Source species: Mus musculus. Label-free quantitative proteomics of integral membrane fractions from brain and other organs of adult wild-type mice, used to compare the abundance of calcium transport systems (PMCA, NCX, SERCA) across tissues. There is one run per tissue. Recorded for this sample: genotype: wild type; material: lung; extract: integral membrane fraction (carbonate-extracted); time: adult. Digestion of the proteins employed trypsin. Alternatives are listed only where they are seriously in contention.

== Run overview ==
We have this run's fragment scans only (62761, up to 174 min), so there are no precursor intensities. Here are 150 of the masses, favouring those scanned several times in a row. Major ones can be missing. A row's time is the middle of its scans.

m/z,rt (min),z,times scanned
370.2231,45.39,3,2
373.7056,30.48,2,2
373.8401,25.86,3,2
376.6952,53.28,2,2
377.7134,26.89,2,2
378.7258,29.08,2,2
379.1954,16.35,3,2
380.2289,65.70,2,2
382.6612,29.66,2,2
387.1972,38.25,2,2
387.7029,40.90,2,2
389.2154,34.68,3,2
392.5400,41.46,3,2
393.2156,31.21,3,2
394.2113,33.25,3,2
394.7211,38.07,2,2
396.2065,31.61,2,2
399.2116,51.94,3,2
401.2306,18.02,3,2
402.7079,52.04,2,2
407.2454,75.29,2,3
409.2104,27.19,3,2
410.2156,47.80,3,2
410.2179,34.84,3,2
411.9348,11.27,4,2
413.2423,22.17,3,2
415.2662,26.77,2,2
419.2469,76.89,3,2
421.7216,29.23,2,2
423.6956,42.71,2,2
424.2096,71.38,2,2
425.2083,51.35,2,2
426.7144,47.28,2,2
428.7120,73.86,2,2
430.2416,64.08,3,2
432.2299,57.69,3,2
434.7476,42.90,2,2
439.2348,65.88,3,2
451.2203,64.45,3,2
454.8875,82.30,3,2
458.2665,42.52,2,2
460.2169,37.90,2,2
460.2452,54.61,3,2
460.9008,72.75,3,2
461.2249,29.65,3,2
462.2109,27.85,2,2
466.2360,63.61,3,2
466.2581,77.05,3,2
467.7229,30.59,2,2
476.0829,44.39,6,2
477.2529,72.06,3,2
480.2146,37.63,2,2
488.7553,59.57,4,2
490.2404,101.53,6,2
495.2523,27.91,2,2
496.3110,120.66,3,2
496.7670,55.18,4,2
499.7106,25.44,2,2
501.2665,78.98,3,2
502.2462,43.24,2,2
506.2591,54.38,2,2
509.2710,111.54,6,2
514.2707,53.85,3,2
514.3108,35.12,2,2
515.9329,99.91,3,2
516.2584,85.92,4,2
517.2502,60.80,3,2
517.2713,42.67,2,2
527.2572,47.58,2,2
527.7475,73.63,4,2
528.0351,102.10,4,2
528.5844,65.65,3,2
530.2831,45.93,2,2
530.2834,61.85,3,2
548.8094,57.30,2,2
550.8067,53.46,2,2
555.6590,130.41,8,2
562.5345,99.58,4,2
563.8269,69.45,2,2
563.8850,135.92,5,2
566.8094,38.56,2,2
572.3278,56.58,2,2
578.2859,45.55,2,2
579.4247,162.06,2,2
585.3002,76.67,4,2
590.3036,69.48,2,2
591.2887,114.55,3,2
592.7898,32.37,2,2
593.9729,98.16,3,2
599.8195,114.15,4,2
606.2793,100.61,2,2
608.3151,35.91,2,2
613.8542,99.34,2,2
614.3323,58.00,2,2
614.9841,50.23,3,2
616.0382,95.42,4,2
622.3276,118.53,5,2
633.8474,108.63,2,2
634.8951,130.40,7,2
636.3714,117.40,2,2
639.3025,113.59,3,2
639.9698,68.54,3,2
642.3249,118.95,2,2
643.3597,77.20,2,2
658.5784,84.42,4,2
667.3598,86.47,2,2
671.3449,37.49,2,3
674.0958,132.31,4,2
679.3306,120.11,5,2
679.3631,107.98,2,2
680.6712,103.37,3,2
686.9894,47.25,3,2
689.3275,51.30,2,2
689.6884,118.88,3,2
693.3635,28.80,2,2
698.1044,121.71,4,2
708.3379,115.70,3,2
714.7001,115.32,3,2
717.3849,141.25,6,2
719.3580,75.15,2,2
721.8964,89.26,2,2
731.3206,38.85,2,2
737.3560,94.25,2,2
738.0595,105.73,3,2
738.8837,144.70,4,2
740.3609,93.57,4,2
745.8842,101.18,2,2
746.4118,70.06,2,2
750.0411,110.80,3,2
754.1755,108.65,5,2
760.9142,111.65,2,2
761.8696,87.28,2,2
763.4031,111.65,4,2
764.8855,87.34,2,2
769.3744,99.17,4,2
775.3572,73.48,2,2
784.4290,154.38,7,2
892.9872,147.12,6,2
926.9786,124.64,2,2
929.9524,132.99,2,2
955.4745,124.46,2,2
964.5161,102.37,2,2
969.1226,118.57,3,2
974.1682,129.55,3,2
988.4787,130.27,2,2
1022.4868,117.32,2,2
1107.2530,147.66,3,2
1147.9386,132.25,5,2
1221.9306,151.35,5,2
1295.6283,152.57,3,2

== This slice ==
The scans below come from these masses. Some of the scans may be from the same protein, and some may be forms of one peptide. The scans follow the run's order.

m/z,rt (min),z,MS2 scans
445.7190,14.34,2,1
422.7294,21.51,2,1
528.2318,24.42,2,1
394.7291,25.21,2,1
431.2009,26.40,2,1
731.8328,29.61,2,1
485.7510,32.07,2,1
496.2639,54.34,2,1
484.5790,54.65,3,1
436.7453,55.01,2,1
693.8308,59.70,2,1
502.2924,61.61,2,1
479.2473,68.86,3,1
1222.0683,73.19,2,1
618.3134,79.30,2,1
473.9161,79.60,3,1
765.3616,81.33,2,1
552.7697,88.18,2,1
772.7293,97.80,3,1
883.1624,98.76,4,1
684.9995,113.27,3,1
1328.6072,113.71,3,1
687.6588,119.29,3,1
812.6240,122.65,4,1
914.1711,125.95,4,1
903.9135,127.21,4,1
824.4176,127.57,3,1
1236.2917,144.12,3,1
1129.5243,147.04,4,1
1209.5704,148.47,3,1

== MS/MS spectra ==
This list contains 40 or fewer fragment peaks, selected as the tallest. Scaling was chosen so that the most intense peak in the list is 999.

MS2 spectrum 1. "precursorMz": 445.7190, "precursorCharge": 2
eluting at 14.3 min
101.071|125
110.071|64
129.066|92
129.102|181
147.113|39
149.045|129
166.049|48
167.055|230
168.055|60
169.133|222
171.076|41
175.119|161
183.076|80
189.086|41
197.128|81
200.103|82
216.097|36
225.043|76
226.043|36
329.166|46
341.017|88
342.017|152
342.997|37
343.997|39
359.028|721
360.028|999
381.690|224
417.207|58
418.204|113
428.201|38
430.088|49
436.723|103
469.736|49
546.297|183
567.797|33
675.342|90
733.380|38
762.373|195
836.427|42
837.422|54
Rank 1: QSEKDGAR - secure, 99%
Matched peaks:
- 175.12: y1
- 418.20: y4
- 546.30: y5
- 675.34: y6
- 762.37: y7
- 381.69: y7(2+)
- 216.10: b2
- 329.17: y6-H2O(2+)
- 101.07: a1

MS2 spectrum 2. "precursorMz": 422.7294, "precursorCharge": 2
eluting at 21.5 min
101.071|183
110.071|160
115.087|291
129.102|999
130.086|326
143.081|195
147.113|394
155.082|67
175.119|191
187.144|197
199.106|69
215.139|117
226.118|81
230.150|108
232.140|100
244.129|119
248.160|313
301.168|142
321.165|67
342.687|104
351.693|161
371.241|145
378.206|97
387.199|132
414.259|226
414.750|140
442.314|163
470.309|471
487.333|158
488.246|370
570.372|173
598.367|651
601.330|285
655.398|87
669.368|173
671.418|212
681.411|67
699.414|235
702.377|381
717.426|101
Rank 1: KPENQTK - outside chance, 35%; alternatively AALDELGR - outside chance, 5%; alternatively another sequence or form - uncertain, 60%
More than one sequence is compatible with the scan.
Matched peaks under the best match:
- 147.11: y1
- 248.16: y2
- 129.10: y1-H2O
- 130.09: y1-NH3
- 230.15: y2-H2O
- 226.12: b4-H2O(2+)
- 101.07: Q immonium

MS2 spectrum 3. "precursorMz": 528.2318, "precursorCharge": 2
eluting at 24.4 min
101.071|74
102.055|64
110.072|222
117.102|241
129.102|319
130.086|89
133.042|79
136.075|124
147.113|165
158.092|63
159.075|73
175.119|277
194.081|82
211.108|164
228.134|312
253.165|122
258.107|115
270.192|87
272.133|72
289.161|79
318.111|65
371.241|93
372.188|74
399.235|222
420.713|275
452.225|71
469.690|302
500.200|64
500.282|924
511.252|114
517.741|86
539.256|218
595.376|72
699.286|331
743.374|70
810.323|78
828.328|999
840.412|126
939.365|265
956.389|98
Rank 1: VQEC(cam)SYNR - secure, 99%
Matched peaks:
- 175.12: y1
- 289.16: y2
- 452.23: y3
- 539.26: y4
- 699.29: y5
- 828.33: y6
- 956.39: y7
- 228.13: b2
- 158.09: y1-NH3
- 272.13: y2-NH3
- 810.32: y6-H2O
- 939.37: y7-NH3
- 469.69: y7-H2O(2+)
- 211.11: b2-NH3
- 258.11: int QE
- 101.07: Q immonium
- 102.06: E immonium
- 133.04: C(cam) immonium
- 136.08: Y immonium

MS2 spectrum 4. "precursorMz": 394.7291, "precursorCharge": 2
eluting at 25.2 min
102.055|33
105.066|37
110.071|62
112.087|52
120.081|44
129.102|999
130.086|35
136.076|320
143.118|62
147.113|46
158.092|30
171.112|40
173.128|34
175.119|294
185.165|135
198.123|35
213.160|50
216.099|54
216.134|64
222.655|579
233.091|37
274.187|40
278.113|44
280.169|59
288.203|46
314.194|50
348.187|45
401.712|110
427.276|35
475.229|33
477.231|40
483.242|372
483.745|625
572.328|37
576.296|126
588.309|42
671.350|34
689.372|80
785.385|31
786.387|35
Rank 1: VLVESNK - probable, 90%
Matched peaks:
- 147.11: y1
- 348.19: y3
- 477.23: y4
- 576.30: y5
- 689.37: y6
- 213.16: b2
- 129.10: y1-H2O
- 130.09: y1-NH3
- 185.17: a2
- 102.06: E immonium

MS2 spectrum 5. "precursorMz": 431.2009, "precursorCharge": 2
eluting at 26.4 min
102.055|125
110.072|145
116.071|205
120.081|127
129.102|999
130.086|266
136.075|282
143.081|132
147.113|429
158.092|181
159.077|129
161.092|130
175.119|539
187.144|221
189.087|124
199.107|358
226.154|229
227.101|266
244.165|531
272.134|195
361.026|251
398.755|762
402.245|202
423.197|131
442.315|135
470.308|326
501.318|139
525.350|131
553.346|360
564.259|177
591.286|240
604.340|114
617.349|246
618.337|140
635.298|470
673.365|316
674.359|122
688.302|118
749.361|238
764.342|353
Rank 1: PEASGSGEK - secure, 99%
Matched peaks:
- 147.11: y1
- 564.26: y6
- 635.30: y7
- 764.34: y8
- 227.10: b2
- 129.10: y1-H2O
- 130.09: y1-NH3
- 199.11: a2
- 102.06: E immonium

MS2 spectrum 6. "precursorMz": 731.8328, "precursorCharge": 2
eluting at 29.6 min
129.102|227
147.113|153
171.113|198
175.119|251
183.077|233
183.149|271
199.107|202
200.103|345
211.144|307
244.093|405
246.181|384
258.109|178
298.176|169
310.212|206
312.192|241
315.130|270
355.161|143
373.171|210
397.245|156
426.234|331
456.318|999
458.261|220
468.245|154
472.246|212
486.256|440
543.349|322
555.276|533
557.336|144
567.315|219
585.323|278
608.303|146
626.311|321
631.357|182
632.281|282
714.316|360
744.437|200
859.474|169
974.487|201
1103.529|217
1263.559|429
Rank 1: AQC(cam)EDDLAEKQR - secure, 99%
Matched peaks:
- 175.12: y1
- 631.36: y5
- 744.44: y6
- 974.49: y8
- 1103.53: y9
- 1263.56: y10
- 632.28: y10(2+)
- 200.10: b2
- 183.08: b2-NH3

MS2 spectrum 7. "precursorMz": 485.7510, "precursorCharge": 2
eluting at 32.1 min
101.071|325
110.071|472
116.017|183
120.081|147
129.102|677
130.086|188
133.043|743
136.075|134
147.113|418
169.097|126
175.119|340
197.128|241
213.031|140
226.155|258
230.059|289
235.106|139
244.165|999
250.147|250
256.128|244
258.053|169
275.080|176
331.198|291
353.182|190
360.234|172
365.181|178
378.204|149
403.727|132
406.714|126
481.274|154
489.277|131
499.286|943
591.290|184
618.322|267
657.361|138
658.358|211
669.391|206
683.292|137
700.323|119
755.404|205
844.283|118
Rank 1: (pyro)-QLQEEGKR - probable, 90%
Matched peaks:
- 175.12: y1
- 360.23: y3
- 489.28: y4
- 618.32: y5
- 353.18: b3
- 365.18: y6-NH3(2+)
- 197.13: a2
- 101.07: Q immonium
Probable co-eluting peptide: C(cam)NC(cam)QSHGIPASPK, 3+, precursor 485.89. Ions: y1 147.11, y2 244.17, b2 275.08, y3 331.20, y5 499.29, y7 669.39, b7 844.28

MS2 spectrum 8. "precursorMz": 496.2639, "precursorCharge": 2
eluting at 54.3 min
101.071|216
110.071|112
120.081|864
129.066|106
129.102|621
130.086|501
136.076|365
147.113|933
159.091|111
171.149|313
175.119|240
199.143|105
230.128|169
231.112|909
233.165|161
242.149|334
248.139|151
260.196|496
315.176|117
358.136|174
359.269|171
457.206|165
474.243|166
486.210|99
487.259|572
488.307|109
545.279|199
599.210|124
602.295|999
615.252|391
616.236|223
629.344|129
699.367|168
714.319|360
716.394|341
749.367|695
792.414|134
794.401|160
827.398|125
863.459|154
Rank 1: QFNNEVLK - secure, 99%
Matched peaks:
- 147.11: y1
- 260.20: y2
- 359.27: y3
- 488.31: y4
- 716.39: y6
- 863.46: y7
- 129.10: y1-H2O
- 130.09: y1-NH3
- 699.37: y6-NH3
- 486.21: b4-H2O
- 615.25: b5-H2O
- 616.24: b5-NH3
- 714.32: b6-H2O
- 827.40: b7-H2O
- 101.07: a1
- 248.14: a2
- 487.26: p-H2O(2+)
- 358.14: int NNE
- 457.21: int NNEV
- 120.08: F immonium

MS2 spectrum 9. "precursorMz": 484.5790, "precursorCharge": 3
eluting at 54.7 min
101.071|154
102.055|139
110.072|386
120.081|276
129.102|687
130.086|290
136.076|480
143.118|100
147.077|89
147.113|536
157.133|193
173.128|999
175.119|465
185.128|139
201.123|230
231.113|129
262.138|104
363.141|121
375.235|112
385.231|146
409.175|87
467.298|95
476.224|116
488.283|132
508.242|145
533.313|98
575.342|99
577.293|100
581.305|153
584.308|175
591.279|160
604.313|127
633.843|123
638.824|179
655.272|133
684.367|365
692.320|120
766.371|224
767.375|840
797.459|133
Rank 1: LIRDEGLM(ox)VM(ox)DK - secure, 99%
Matched peaks:
- 147.11: y1
- 262.14: y2
- 409.18: y3
- 508.24: y4
- 655.27: y5
- 684.37: b6
- 797.46: b7
- 129.10: y1-H2O
- 130.09: y1-NH3
- 591.28: y5-CH4SO
- 102.06: E immonium

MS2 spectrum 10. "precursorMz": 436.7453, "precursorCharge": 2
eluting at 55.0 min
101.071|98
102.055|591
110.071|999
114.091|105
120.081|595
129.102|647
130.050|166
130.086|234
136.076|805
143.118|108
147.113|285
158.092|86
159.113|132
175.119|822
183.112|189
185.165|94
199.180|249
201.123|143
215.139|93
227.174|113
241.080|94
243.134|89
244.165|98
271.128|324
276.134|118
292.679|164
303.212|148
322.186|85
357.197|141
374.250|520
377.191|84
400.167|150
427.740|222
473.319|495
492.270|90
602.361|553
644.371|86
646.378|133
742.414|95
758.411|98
Rank 1: (fo)-LEEVAKR - probable, 90%
Matched peaks:
- 175.12: y1
- 303.21: y2
- 374.25: y3
- 473.32: y4
- 602.36: y5
- 271.13: b2
- 400.17: b3
- 158.09: y1-NH3
- 292.68: y5-H2O(2+)
- 357.20: y6-H2O(2+)
- 114.09: a1
- 243.13: a2
- 427.74: p-H2O(2+)
- 102.06: E immonium

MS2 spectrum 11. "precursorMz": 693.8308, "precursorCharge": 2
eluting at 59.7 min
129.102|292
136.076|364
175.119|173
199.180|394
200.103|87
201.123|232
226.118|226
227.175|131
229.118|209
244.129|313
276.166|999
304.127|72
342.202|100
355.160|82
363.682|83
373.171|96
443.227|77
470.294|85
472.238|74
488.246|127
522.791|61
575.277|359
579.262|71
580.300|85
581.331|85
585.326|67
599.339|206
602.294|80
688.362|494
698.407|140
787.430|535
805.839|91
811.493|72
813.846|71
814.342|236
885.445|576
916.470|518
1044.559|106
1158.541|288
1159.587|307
Rank 1: VEGSEPSVTYYR - probable, 90%
Matched peaks:
- 175.12: y1
- 602.29: y4
- 885.45: y7
- 443.23: y7(2+)
- 1158.54: y10
- 229.12: b2
- 373.17: b4
- 355.16: b4-H2O
- 201.12: a2
- 136.08: Y immonium
Probable co-eluting peptide: LIDKEVISPDTR, 2+, precursor 693.38. Ions: b2 227.18, y2 276.17, b3 342.20, b4 470.29, y4 488.25, y5 575.28, b5 599.34, y6 688.36, b6 698.41, y7 787.43, b7 811.49, y8 916.47, y10 1159.59

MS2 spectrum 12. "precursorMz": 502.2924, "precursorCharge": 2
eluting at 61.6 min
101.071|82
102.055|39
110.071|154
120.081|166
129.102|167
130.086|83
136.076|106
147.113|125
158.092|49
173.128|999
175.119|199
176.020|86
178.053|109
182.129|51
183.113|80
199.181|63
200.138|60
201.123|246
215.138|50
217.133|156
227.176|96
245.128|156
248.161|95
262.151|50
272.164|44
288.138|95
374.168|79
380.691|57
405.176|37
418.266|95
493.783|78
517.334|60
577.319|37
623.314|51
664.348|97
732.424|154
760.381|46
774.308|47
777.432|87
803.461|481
Rank 1: SIASQVGITK - secure, 99%
Matched peaks:
- 147.11: y1
- 248.16: y2
- 418.27: y4
- 517.33: y5
- 732.42: y7
- 803.46: y8
- 201.12: b2
- 272.16: b3
- 129.10: y1-H2O
- 130.09: y1-NH3
- 183.11: b2-H2O
- 173.13: a2
- 493.78: p-NH3(2+)
- 215.14: int IT
- 101.07: Q immonium

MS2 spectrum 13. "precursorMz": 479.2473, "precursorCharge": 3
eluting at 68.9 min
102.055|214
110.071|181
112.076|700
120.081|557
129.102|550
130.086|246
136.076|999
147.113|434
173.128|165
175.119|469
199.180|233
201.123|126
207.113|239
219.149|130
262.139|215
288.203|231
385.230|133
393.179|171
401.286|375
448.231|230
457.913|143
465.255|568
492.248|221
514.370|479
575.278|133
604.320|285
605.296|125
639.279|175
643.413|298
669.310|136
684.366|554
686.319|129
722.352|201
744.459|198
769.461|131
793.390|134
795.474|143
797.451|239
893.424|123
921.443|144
Compared with scan 9, the neutral mass is about 16.00 Da lighter. Shared peaks include scan 9's b6, b7, y1 and y2. Moved by the same mass: that scan's y3 to 393.18, y4 to 492.25, y5 to 639.28.
Rank 1: LIRDEGLM(ox)VMDK - secure, 99%
Matched peaks:
- 147.11: y1
- 262.14: y2
- 393.18: y3
- 492.25: y4
- 639.28: y5
- 684.37: b6
- 797.45: b7
- 129.10: y1-H2O
- 130.09: y1-NH3
- 199.18: a2
- 769.46: a7
- 457.91: p-CH4SO(3+)
- 102.06: E immonium

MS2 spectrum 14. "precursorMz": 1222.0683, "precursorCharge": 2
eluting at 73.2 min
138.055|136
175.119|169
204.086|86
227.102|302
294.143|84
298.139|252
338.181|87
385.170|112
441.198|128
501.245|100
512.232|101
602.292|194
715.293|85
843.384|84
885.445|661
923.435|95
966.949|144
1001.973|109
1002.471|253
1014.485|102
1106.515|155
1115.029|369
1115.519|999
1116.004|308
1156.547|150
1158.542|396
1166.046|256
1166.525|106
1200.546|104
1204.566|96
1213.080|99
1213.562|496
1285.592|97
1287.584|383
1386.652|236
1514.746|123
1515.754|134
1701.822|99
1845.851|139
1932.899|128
Against scan 11, the neutral mass is about 1056.47 Da heavier. The peaks in common include that scan's y1, y4, y7 and y10. Moved by the same mass: that scan's b2 to 1285.59 (b13 here).
Rank 1: (ac)-ATPEASGSGEKVEGSEPSVTYYR - secure, 99%
Matched peaks:
- 175.12: y1
- 338.18: y2
- 501.25: y3
- 602.29: y4
- 885.45: y7
- 1014.49: y8
- 1158.54: y10
- 1287.58: y11
- 1386.65: y12
- 1514.75: y13
- 1001.97: y19(2+)
- 441.20: b4
- 512.23: b5
- 1156.55: b12
- 1285.59: b13
- 294.14: b3-H2O
- 1213.56: p-NH3(2+)
- 227.10: int PE
- 298.14: int PEA
- 385.17: int PEAS
- 1002.47: y19(2+) M+1
- 1515.75: y13 M+1

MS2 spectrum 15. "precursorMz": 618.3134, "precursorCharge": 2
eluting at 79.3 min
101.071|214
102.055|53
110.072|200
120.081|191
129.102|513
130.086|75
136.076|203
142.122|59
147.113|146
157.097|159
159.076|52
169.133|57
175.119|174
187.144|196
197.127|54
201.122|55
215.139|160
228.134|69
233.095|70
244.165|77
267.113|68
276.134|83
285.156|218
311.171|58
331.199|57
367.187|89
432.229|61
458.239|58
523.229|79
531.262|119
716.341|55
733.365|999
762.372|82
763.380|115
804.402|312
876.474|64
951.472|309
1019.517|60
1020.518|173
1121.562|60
Rank 1: GVQFAPLSTC(cam)R - secure, 99%
Matched peaks:
- 175.12: y1
- 523.23: y4
- 733.37: y6
- 367.19: y6(2+)
- 804.40: y7
- 951.47: y8
- 157.10: b2
- 285.16: b3
- 432.23: b4
- 716.34: y6-NH3
- 531.26: y9-H2O(2+)
- 129.10: a2
- 201.12: int LS
- 228.13: int VQ
- 276.13: int QF
- 101.07: Q immonium
- 120.08: F immonium

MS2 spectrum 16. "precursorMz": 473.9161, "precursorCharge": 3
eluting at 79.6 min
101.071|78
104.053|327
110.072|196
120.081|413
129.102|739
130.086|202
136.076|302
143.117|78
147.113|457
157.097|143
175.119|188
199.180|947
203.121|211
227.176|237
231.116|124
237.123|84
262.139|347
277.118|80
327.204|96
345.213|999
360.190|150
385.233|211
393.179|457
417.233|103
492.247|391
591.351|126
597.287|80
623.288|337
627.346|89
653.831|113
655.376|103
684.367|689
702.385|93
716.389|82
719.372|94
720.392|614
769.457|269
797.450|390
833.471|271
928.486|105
Against scan 13, this peptide measures about 15.99 Da lighter. Shared peaks include that scan's b6, b7, y1, y2, y3 and y4. Shifted by that mass: scan 13's y5 to 623.29.
Rank 1: LIRDEGLMVMDK - secure, 99%
Matched peaks:
- 147.11: y1
- 262.14: y2
- 393.18: y3
- 492.25: y4
- 623.29: y5
- 597.29: y10(2+)
- 653.83: y11(2+)
- 227.18: b2
- 627.35: b5
- 684.37: b6
- 797.45: b7
- 928.49: b8
- 129.10: y1-H2O
- 130.09: y1-NH3
- 199.18: a2
- 769.46: a7
- 203.12: int MV-CO
- 231.12: int MV
- 104.05: M immonium

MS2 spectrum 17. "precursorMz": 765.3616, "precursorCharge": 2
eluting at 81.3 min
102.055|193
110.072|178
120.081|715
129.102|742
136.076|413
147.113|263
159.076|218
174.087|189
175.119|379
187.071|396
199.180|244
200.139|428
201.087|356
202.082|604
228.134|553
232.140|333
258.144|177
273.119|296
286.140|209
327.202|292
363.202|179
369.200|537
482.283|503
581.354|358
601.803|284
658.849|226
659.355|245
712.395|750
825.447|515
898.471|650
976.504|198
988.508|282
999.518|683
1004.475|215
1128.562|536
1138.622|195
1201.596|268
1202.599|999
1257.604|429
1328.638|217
Rank 1: NSAEETWMVIHGR - secure, 99%
Matched peaks:
- 175.12: y1
- 232.14: y2
- 369.20: y3
- 482.28: y4
- 581.35: y5
- 712.40: y6
- 898.47: y7
- 999.52: y8
- 1128.56: y9
- 1257.60: y10
- 1328.64: y11
- 202.08: b2
- 273.12: b3
- 174.09: a2
- 159.08: int SA
- 201.09: int AE
- 102.06: E immonium
- 110.07: H immonium

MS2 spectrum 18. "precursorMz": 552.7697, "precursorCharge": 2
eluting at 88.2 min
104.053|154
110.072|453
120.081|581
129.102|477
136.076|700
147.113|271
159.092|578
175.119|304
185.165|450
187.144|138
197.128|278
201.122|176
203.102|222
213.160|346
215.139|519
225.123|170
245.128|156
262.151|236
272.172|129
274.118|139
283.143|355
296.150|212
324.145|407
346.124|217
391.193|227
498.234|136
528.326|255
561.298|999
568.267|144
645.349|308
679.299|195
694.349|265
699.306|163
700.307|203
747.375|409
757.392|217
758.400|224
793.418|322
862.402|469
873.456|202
Rank 1: ELDWGIESR - secure, 99%
Matched peaks:
- 175.12: y1
- 262.15: y2
- 391.19: y3
- 561.30: y5
- 747.38: y6
- 862.40: y7
- 245.13: y2-NH3
- 225.12: b2-H2O
- 215.14: a2
- 159.09: W immonium
Probable co-eluting peptide: HWPFMVVNDAGRPK, 3+, precursor 551.95. Ions: y1 147.11, b2 324.15, y5 528.33, b4 568.27, b5 699.31, y7 757.39

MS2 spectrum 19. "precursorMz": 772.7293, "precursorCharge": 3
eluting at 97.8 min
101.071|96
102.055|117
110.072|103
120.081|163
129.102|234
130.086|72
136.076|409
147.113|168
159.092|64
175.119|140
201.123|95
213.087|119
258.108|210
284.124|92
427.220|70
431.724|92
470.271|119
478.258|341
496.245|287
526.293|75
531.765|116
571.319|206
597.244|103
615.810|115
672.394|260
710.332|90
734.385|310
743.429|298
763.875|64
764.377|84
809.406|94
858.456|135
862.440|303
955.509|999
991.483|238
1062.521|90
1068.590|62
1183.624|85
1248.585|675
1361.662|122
Rank 1: RAIETYQEAADLPDAPTDLVK - secure, 99%
Matched peaks:
- 147.11: y1
- 672.39: y6
- 743.43: y7
- 858.46: y8
- 955.51: y9
- 478.26: y9(2+)
- 1068.59: y10
- 1183.62: y11
- 470.27: b4
- 571.32: b5
- 734.39: b6
- 862.44: b7
- 431.72: b7(2+)
- 991.48: b8
- 496.25: b8(2+)
- 1062.52: b9
- 531.77: b9(2+)
- 1248.59: b11
- 1361.66: b12
- 129.10: y1-H2O
- 130.09: y1-NH3
- 213.09: int PD
- 258.11: int QE
- 284.12: int PDA
- 427.22: int PTDL
- 101.07: Q immonium
- 102.06: E immonium
- 136.08: Y immonium

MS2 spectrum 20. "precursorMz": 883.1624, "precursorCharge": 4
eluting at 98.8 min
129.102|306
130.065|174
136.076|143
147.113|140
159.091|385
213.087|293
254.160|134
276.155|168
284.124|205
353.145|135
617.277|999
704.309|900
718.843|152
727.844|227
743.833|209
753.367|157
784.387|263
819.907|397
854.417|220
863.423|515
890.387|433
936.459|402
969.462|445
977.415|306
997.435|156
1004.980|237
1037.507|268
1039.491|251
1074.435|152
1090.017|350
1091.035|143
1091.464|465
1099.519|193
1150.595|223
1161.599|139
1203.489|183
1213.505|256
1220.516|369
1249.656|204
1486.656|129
Rank 1: RPAGQQDEDTDKLLASPDASTLENSWSPDEEK - secure, 99%
Matched peaks:
- 147.11: y1
- 276.16: y2
- 617.28: y5
- 704.31: y6
- 890.39: y7
- 977.42: y8
- 1091.46: y9
- 254.16: b2
- 753.37: b7
- 997.44: b9
- 1213.51: b11
- 727.84: b13(2+)
- 784.39: b14(2+)
- 819.91: b15(2+)
- 863.42: b16(2+)
- 969.46: b18(2+)
- 1004.98: b19(2+)
- 129.10: y1-H2O
- 1074.44: y9-NH3
- 718.84: b13-H2O(2+)
- 854.42: b16-H2O(2+)
- 1039.49: b20-H2O(2+)
- 1090.02: b21-H2O(2+)
- 213.09: int PD
- 284.12: int PDA
- 159.09: W immonium

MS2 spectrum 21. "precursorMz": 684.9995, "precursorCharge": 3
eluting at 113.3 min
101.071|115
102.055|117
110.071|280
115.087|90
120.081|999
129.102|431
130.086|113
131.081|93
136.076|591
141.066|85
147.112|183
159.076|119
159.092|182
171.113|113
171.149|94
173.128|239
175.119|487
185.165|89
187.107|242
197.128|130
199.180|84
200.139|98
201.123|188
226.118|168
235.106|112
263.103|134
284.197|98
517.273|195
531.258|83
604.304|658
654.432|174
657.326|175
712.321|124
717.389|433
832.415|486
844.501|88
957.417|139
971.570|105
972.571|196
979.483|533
Rank 1: GTGGVDTAATGSVFDISNLDR - probable, 90%
Matched peaks:
- 175.12: y1
- 517.27: y4
- 604.30: y5
- 717.39: y6
- 832.42: y7
- 979.48: y8
- 159.08: b2
- 141.07: b2-H2O
- 712.32: b9-H2O
- 957.42: b12-H2O
- 131.08: a2
- 173.13: int IS-CO
- 187.11: int SV
- 201.12: int IS
- 235.11: int FD-CO
- 263.10: int FD
- 120.08: F immonium

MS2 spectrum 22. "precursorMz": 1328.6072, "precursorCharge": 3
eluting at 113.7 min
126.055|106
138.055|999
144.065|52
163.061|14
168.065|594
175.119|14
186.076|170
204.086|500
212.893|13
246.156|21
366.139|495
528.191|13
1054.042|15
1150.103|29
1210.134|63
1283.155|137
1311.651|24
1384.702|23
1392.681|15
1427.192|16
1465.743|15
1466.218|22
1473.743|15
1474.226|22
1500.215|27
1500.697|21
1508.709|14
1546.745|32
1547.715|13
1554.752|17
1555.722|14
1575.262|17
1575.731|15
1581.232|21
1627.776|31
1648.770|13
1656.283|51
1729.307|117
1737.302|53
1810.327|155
Rank 1: no peptide assigned

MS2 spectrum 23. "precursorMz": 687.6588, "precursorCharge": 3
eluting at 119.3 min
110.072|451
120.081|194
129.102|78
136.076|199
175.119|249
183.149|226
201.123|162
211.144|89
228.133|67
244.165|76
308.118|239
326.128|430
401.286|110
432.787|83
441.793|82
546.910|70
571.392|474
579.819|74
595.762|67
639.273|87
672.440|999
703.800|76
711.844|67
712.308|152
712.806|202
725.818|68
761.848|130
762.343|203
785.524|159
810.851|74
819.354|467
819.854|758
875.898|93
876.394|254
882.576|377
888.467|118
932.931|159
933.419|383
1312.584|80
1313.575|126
Rank 1: GGDYFVFYSHGLQASAWR - uncertain, 60%; alternatively another sequence or form - uncertain, 40%
Matched peaks:
- 175.12: y1
- 888.47: y8
- 711.84: y12(2+)
- 639.27: b6
- 110.07: H immonium
- 120.08: F immonium
- 136.08: Y immonium
Probable co-eluting peptide: GMHPNKEEHESFVDINPLTGIILR, 4+, precursor 687.36. Ions: b3 326.13, y3 401.29, y5 571.39, y6 672.44, y7 785.52, y8 882.58

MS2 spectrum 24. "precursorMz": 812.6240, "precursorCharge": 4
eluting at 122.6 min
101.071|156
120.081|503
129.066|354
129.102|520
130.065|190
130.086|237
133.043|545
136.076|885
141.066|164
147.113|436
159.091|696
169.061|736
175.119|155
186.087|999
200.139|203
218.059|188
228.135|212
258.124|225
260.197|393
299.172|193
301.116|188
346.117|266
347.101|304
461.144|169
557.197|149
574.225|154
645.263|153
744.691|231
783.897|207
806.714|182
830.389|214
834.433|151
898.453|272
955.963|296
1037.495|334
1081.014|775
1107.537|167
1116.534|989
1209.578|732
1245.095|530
Rank 1: GQC(cam)GENLAWASYDQTGKDVADRWYSEIK - probable, 90%
Matched peaks:
- 147.11: y1
- 260.20: y2
- 783.90: y13(2+)
- 834.43: y14(2+)
- 898.45: y15(2+)
- 955.96: y16(2+)
- 1037.50: y17(2+)
- 1081.01: y18(2+)
- 1116.53: y19(2+)
- 744.69: y19(3+)
- 1209.58: y20(2+)
- 806.71: y20(3+)
- 1245.10: y21(2+)
- 830.39: y21(3+)
- 186.09: b2
- 346.12: b3
- 129.10: y1-H2O
- 130.09: y1-NH3
- 1107.54: y19-H2O(2+)
- 169.06: b2-NH3
- 200.14: int NL-CO
- 218.06: int C(cam)G
- 228.14: int NL
- 258.12: int AW
- 299.17: int NLA
- 301.12: int GEN
- 347.10: int C(cam)GE
- 461.14: int C(cam)GEN
- 101.07: Q immonium
- 133.04: C(cam) immonium
- 136.08: Y immonium
- 159.09: W immonium

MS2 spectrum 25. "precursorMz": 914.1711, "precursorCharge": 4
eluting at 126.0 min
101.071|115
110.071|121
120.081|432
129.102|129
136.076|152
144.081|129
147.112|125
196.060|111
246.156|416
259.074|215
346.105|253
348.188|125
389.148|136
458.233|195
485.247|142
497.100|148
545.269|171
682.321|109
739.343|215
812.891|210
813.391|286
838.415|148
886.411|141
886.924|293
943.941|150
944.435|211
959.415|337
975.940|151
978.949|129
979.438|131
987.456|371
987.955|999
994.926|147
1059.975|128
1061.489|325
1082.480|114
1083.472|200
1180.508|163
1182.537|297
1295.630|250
Rank 1: FLSEHPGGEEVLLEQAGAD(cam)ATESFEDVGHSPDAR - outside chance, 20%; alternatively FLSEHPGGEEVLLEQAGADATE(cam)SFEDVGHSPDAR - outside chance, 15%; alternatively another sequence or form - favoured, 65%
The fragments leave the site open.
Matched peaks under the best match:
- 246.16: y2
- 458.23: y4
- 545.27: y5
- 682.32: y6
- 739.34: y7
- 838.42: y8
- 1082.48: y10
- 959.42: y18(2+)
- 994.93: y19(2+)
- 348.19: b3
- 1083.47: b10
- 1182.54: b11
- 1295.63: b12
- 101.07: Q immonium
- 110.07: H immonium
- 120.08: F immonium

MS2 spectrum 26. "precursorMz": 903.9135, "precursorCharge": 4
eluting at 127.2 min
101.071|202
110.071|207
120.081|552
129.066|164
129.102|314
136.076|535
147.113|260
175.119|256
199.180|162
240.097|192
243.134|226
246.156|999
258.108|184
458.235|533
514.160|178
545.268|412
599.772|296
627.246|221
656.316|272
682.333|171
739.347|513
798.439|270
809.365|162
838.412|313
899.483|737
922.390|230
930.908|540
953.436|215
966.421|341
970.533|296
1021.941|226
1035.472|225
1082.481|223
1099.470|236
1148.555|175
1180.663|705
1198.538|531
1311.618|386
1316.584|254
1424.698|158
Rank 1: FLSEHP(ox)GGEEVLLEQAGADATESFEDVGHSPDAR - favoured, 70%; alternatively another sequence or form - outside chance, 30%
Matched peaks:
- 175.12: y1
- 246.16: y2
- 458.24: y4
- 545.27: y5
- 682.33: y6
- 739.35: y7
- 838.41: y8
- 953.44: y9
- 1082.48: y10
- 1316.58: y12
- 809.37: y15(2+)
- 930.91: y18(2+)
- 966.42: y19(2+)
- 1099.47: b10
- 1198.54: b11
- 599.77: b11(2+)
- 1311.62: b12
- 656.32: b12(2+)
- 1424.70: b13
- 922.39: y18-NH3(2+)
- 1021.94: y20-NH3(2+)
- 129.07: int AG
- 240.10: int EQ-H2O
- 243.13: int LE
- 258.11: int EQ
- 101.07: Q immonium
- 110.07: H immonium
- 120.08: F immonium

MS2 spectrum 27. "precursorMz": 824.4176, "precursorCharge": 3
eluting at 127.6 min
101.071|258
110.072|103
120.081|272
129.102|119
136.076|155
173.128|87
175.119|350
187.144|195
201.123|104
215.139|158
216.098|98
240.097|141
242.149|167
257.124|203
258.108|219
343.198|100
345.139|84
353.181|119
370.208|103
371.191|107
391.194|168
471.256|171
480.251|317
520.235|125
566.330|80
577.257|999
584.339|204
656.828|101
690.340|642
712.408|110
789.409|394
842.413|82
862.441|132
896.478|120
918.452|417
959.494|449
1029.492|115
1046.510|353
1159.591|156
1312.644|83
Rank 1: TLQQLQQQSQELQEVLGETDR - secure, 99%
Matched peaks:
- 175.12: y1
- 391.19: y3
- 520.24: y4
- 577.26: y5
- 690.34: y6
- 789.41: y7
- 918.45: y8
- 1046.51: y9
- 1159.59: y10
- 215.14: b2
- 343.20: b3
- 471.26: b4
- 584.34: b5
- 1312.64: b11
- 1029.49: y9-NH3
- 566.33: b5-H2O
- 187.14: a2
- 216.10: int QS
- 240.10: int QE-H2O
- 242.15: int LQ
- 257.12: int QQ
- 258.11: int QE
- 345.14: int SQE
- 353.18: int QEL-H2O
- 370.21: int LQQ
- 371.19: int QEL
- 101.07: Q immonium

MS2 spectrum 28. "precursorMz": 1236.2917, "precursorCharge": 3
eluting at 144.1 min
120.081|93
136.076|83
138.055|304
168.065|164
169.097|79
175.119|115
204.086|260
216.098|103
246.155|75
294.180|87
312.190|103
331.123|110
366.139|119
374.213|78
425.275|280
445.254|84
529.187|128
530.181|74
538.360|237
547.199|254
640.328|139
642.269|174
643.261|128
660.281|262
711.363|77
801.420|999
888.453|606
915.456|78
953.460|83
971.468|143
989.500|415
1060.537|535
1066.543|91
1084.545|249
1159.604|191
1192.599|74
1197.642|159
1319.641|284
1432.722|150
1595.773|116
Rank 1: SENTDIPTLLIPAITAADAGFYLC(cam)VATSPTGTAQAR - secure, 99%
Matched peaks:
- 175.12: y1
- 246.16: y2
- 374.21: y3
- 445.25: y4
- 801.42: y8
- 888.45: y9
- 989.50: y10
- 1060.54: y11
- 1159.60: y12
- 1319.64: y13
- 1432.72: y14
- 1595.77: y15
- 331.12: b3
- 547.20: b5
- 660.28: b6
- 971.47: b9
- 1084.55: b10
- 1197.64: b11
- 529.19: b5-H2O
- 530.18: b5-NH3
- 642.27: b6-H2O
- 643.26: b6-NH3
- 953.46: b9-H2O
- 1066.54: b10-H2O
- 169.10: int PA
- 216.10: int NT
- 294.18: int IPT-H2O
- 312.19: int IPT
- 425.28: int IPTL
- 538.36: int PTLLI
- 120.08: F immonium
- 136.08: Y immonium

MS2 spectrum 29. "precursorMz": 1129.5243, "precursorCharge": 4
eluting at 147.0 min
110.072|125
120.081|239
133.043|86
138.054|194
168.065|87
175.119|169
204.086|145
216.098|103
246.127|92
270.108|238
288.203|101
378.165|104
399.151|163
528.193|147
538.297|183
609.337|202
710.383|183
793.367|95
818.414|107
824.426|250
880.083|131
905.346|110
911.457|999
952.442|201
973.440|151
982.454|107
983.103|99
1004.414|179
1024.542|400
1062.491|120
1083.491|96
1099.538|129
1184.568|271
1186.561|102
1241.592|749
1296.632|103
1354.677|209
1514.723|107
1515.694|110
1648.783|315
Rank 1: AGSPGDEETEFVPSEIFMHQAIHTIEFC(cam)LGC(cam)ISNTASYLR isolated at M+1 - probable, 85%; alternatively AGSPGDEETEFVPSEIFMHQ(deam)AIHTIEFC(cam)LGC(cam)ISNTASYLR - outside chance, 5%
Either deamidation, or the instrument picked a heavier isotope.
Matched peaks under the best match:
- 175.12: y1
- 288.20: y2
- 538.30: y4
- 609.34: y5
- 710.38: y6
- 824.43: y7
- 911.46: y8
- 1024.54: y9
- 1184.57: y10
- 1241.59: y11
- 1354.68: y12
- 216.10: b3
- 270.11: int PGD
- 378.17: int TEF
- 399.15: int PGDE
- 528.19: int PGDEE
- 110.07: H immonium
- 120.08: F immonium
- 133.04: C(cam) immonium

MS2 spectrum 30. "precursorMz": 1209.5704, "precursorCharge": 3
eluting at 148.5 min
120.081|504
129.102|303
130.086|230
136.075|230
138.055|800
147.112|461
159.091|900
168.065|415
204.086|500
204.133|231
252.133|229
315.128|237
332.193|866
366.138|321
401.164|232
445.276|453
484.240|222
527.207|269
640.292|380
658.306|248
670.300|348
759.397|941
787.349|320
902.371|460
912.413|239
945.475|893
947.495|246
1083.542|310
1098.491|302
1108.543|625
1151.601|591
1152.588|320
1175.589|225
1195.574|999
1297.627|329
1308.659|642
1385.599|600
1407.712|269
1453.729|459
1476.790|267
Rank 1: ETEGQLEDPVTGEPATWMTFVISYWGEQIGQK - probable, 90%
Matched peaks:
- 147.11: y1
- 332.19: y3
- 445.28: y4
- 759.40: y7
- 945.48: y8
- 1108.54: y9
- 1195.57: y10
- 1308.66: y11
- 1407.71: y12
- 658.31: b6
- 787.35: b7
- 902.37: b8
- 1098.49: b10
- 1385.60: b13
- 129.10: y1-H2O
- 130.09: y1-NH3
- 527.21: b5-H2O
- 640.29: b6-H2O
- 315.13: int EGQ
- 484.24: int PVTGE
- 120.08: F immonium
- 136.08: Y immonium
- 159.09: W immonium

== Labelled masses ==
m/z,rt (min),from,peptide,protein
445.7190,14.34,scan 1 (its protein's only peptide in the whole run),QSEKDGAR,Cmtm2a (rests on one peptide)
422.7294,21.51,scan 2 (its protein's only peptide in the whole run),KPENQTK (only a guess),"Olfactory receptor (Q9JM16), if the peptide is right (rests on one peptide)"
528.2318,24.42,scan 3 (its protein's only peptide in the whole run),VQEC(cam)SYNR,Pkp4 (rests on one peptide)
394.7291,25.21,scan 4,VLVESNK,Atp7a
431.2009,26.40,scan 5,PEASGSGEK,Cyb5b
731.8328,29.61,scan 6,AQC(cam)EDDLAEKQR,Asph
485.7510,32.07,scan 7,(pyro)-QLQEEGKR,Atp7a
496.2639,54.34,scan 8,QFNNEVLK,Glipr2
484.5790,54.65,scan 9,LIRDEGLM(ox)VM(ox)DK,Asph
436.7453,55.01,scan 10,(fo)-LEEVAKR,Cyb5b
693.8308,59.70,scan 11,VEGSEPSVTYYR,Cyb5b
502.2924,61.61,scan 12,SIASQVGITK,Atp7a
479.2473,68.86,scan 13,LIRDEGLM(ox)VMDK,Asph
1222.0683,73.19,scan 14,(ac)-ATPEASGSGEKVEGSEPSVTYYR,Cyb5b
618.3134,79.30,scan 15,GVQFAPLSTC(cam)R,Agps
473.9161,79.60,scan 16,LIRDEGLMVMDK,Asph
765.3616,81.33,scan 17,NSAEETWMVIHGR,Cyb5b
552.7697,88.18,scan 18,ELDWGIESR,Card19
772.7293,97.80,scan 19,RAIETYQEAADLPDAPTDLVK,Asph
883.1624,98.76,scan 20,RPAGQQDEDTDKLLASPDASTLENSWSPDEEK,Tcirg1
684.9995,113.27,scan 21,GTGGVDTAATGSVFDISNLDR,Ckmt1
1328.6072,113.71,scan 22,no label,-
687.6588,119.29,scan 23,GGDYFVFYSHGLQASAWR (uncertain),"Ermp1, if the peptide is right"
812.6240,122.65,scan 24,GQC(cam)GENLAWASYDQTGKDVADRWYSEIK,Glipr2
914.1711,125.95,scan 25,FLSEHPGGEEVLLEQAGAD(cam)ATESFEDVGHSPDAR (only a guess),"Cyb5b, if the peptide is right"
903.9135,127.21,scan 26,FLSEHP(ox)GGEEVLLEQAGADATESFEDVGHSPDAR (uncertain),"Cyb5b, if the peptide is right"
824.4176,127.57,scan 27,TLQQLQQQSQELQEVLGETDR,Tcirg1
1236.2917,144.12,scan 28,SENTDIPTLLIPAITAADAGFYLC(cam)VATSPTGTAQAR,Hspg2
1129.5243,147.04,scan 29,AGSPGDEETEFVPSEIFMHQAIHTIEFC(cam)LGC(cam)ISNTASYLR isolated at M+1,Tcirg1
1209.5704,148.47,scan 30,ETEGQLEDPVTGEPATWMTFVISYWGEQIGQK,Tcirg1

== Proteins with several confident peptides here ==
- Scans 4, 7 and 12: 3 peptides of Copper-transporting ATPase 1 (Atp7a, Q64430). These scans cover residues 1052-1058, 1254-1263 and 1279-1286 of its 1491 residues.
- Scans 5, 10, 11, 14 and 17: 5 peptides of Cytochrome b5 type B (Cyb5b, Q9CQX2). These scans cover residues 2-44 of its 146 residues. Scans 25 and 26 may belong here too.
- Scans 6, 9, 13, 16 and 19: 3 peptides of Aspartyl/asparaginyl beta-hydroxylase (Asph, Q8BSY0). These scans cover residues 365-376, 383-403 and 579-590 of its 741 residues.
- Scans 8 and 24: 2 peptides of Golgi-associated plant pathogenesis-related protein 1 (Glipr2, Q9CYL5). These scans cover residues 8-15 and 61-88 of its 154 residues.
- Scans 20, 27, 29 and 30: 4 peptides of V-type proton ATPase subunit a (Tcirg1, Q9JHF5). These scans cover residues 201-232, 257-277 and 669-740 of its 834 residues.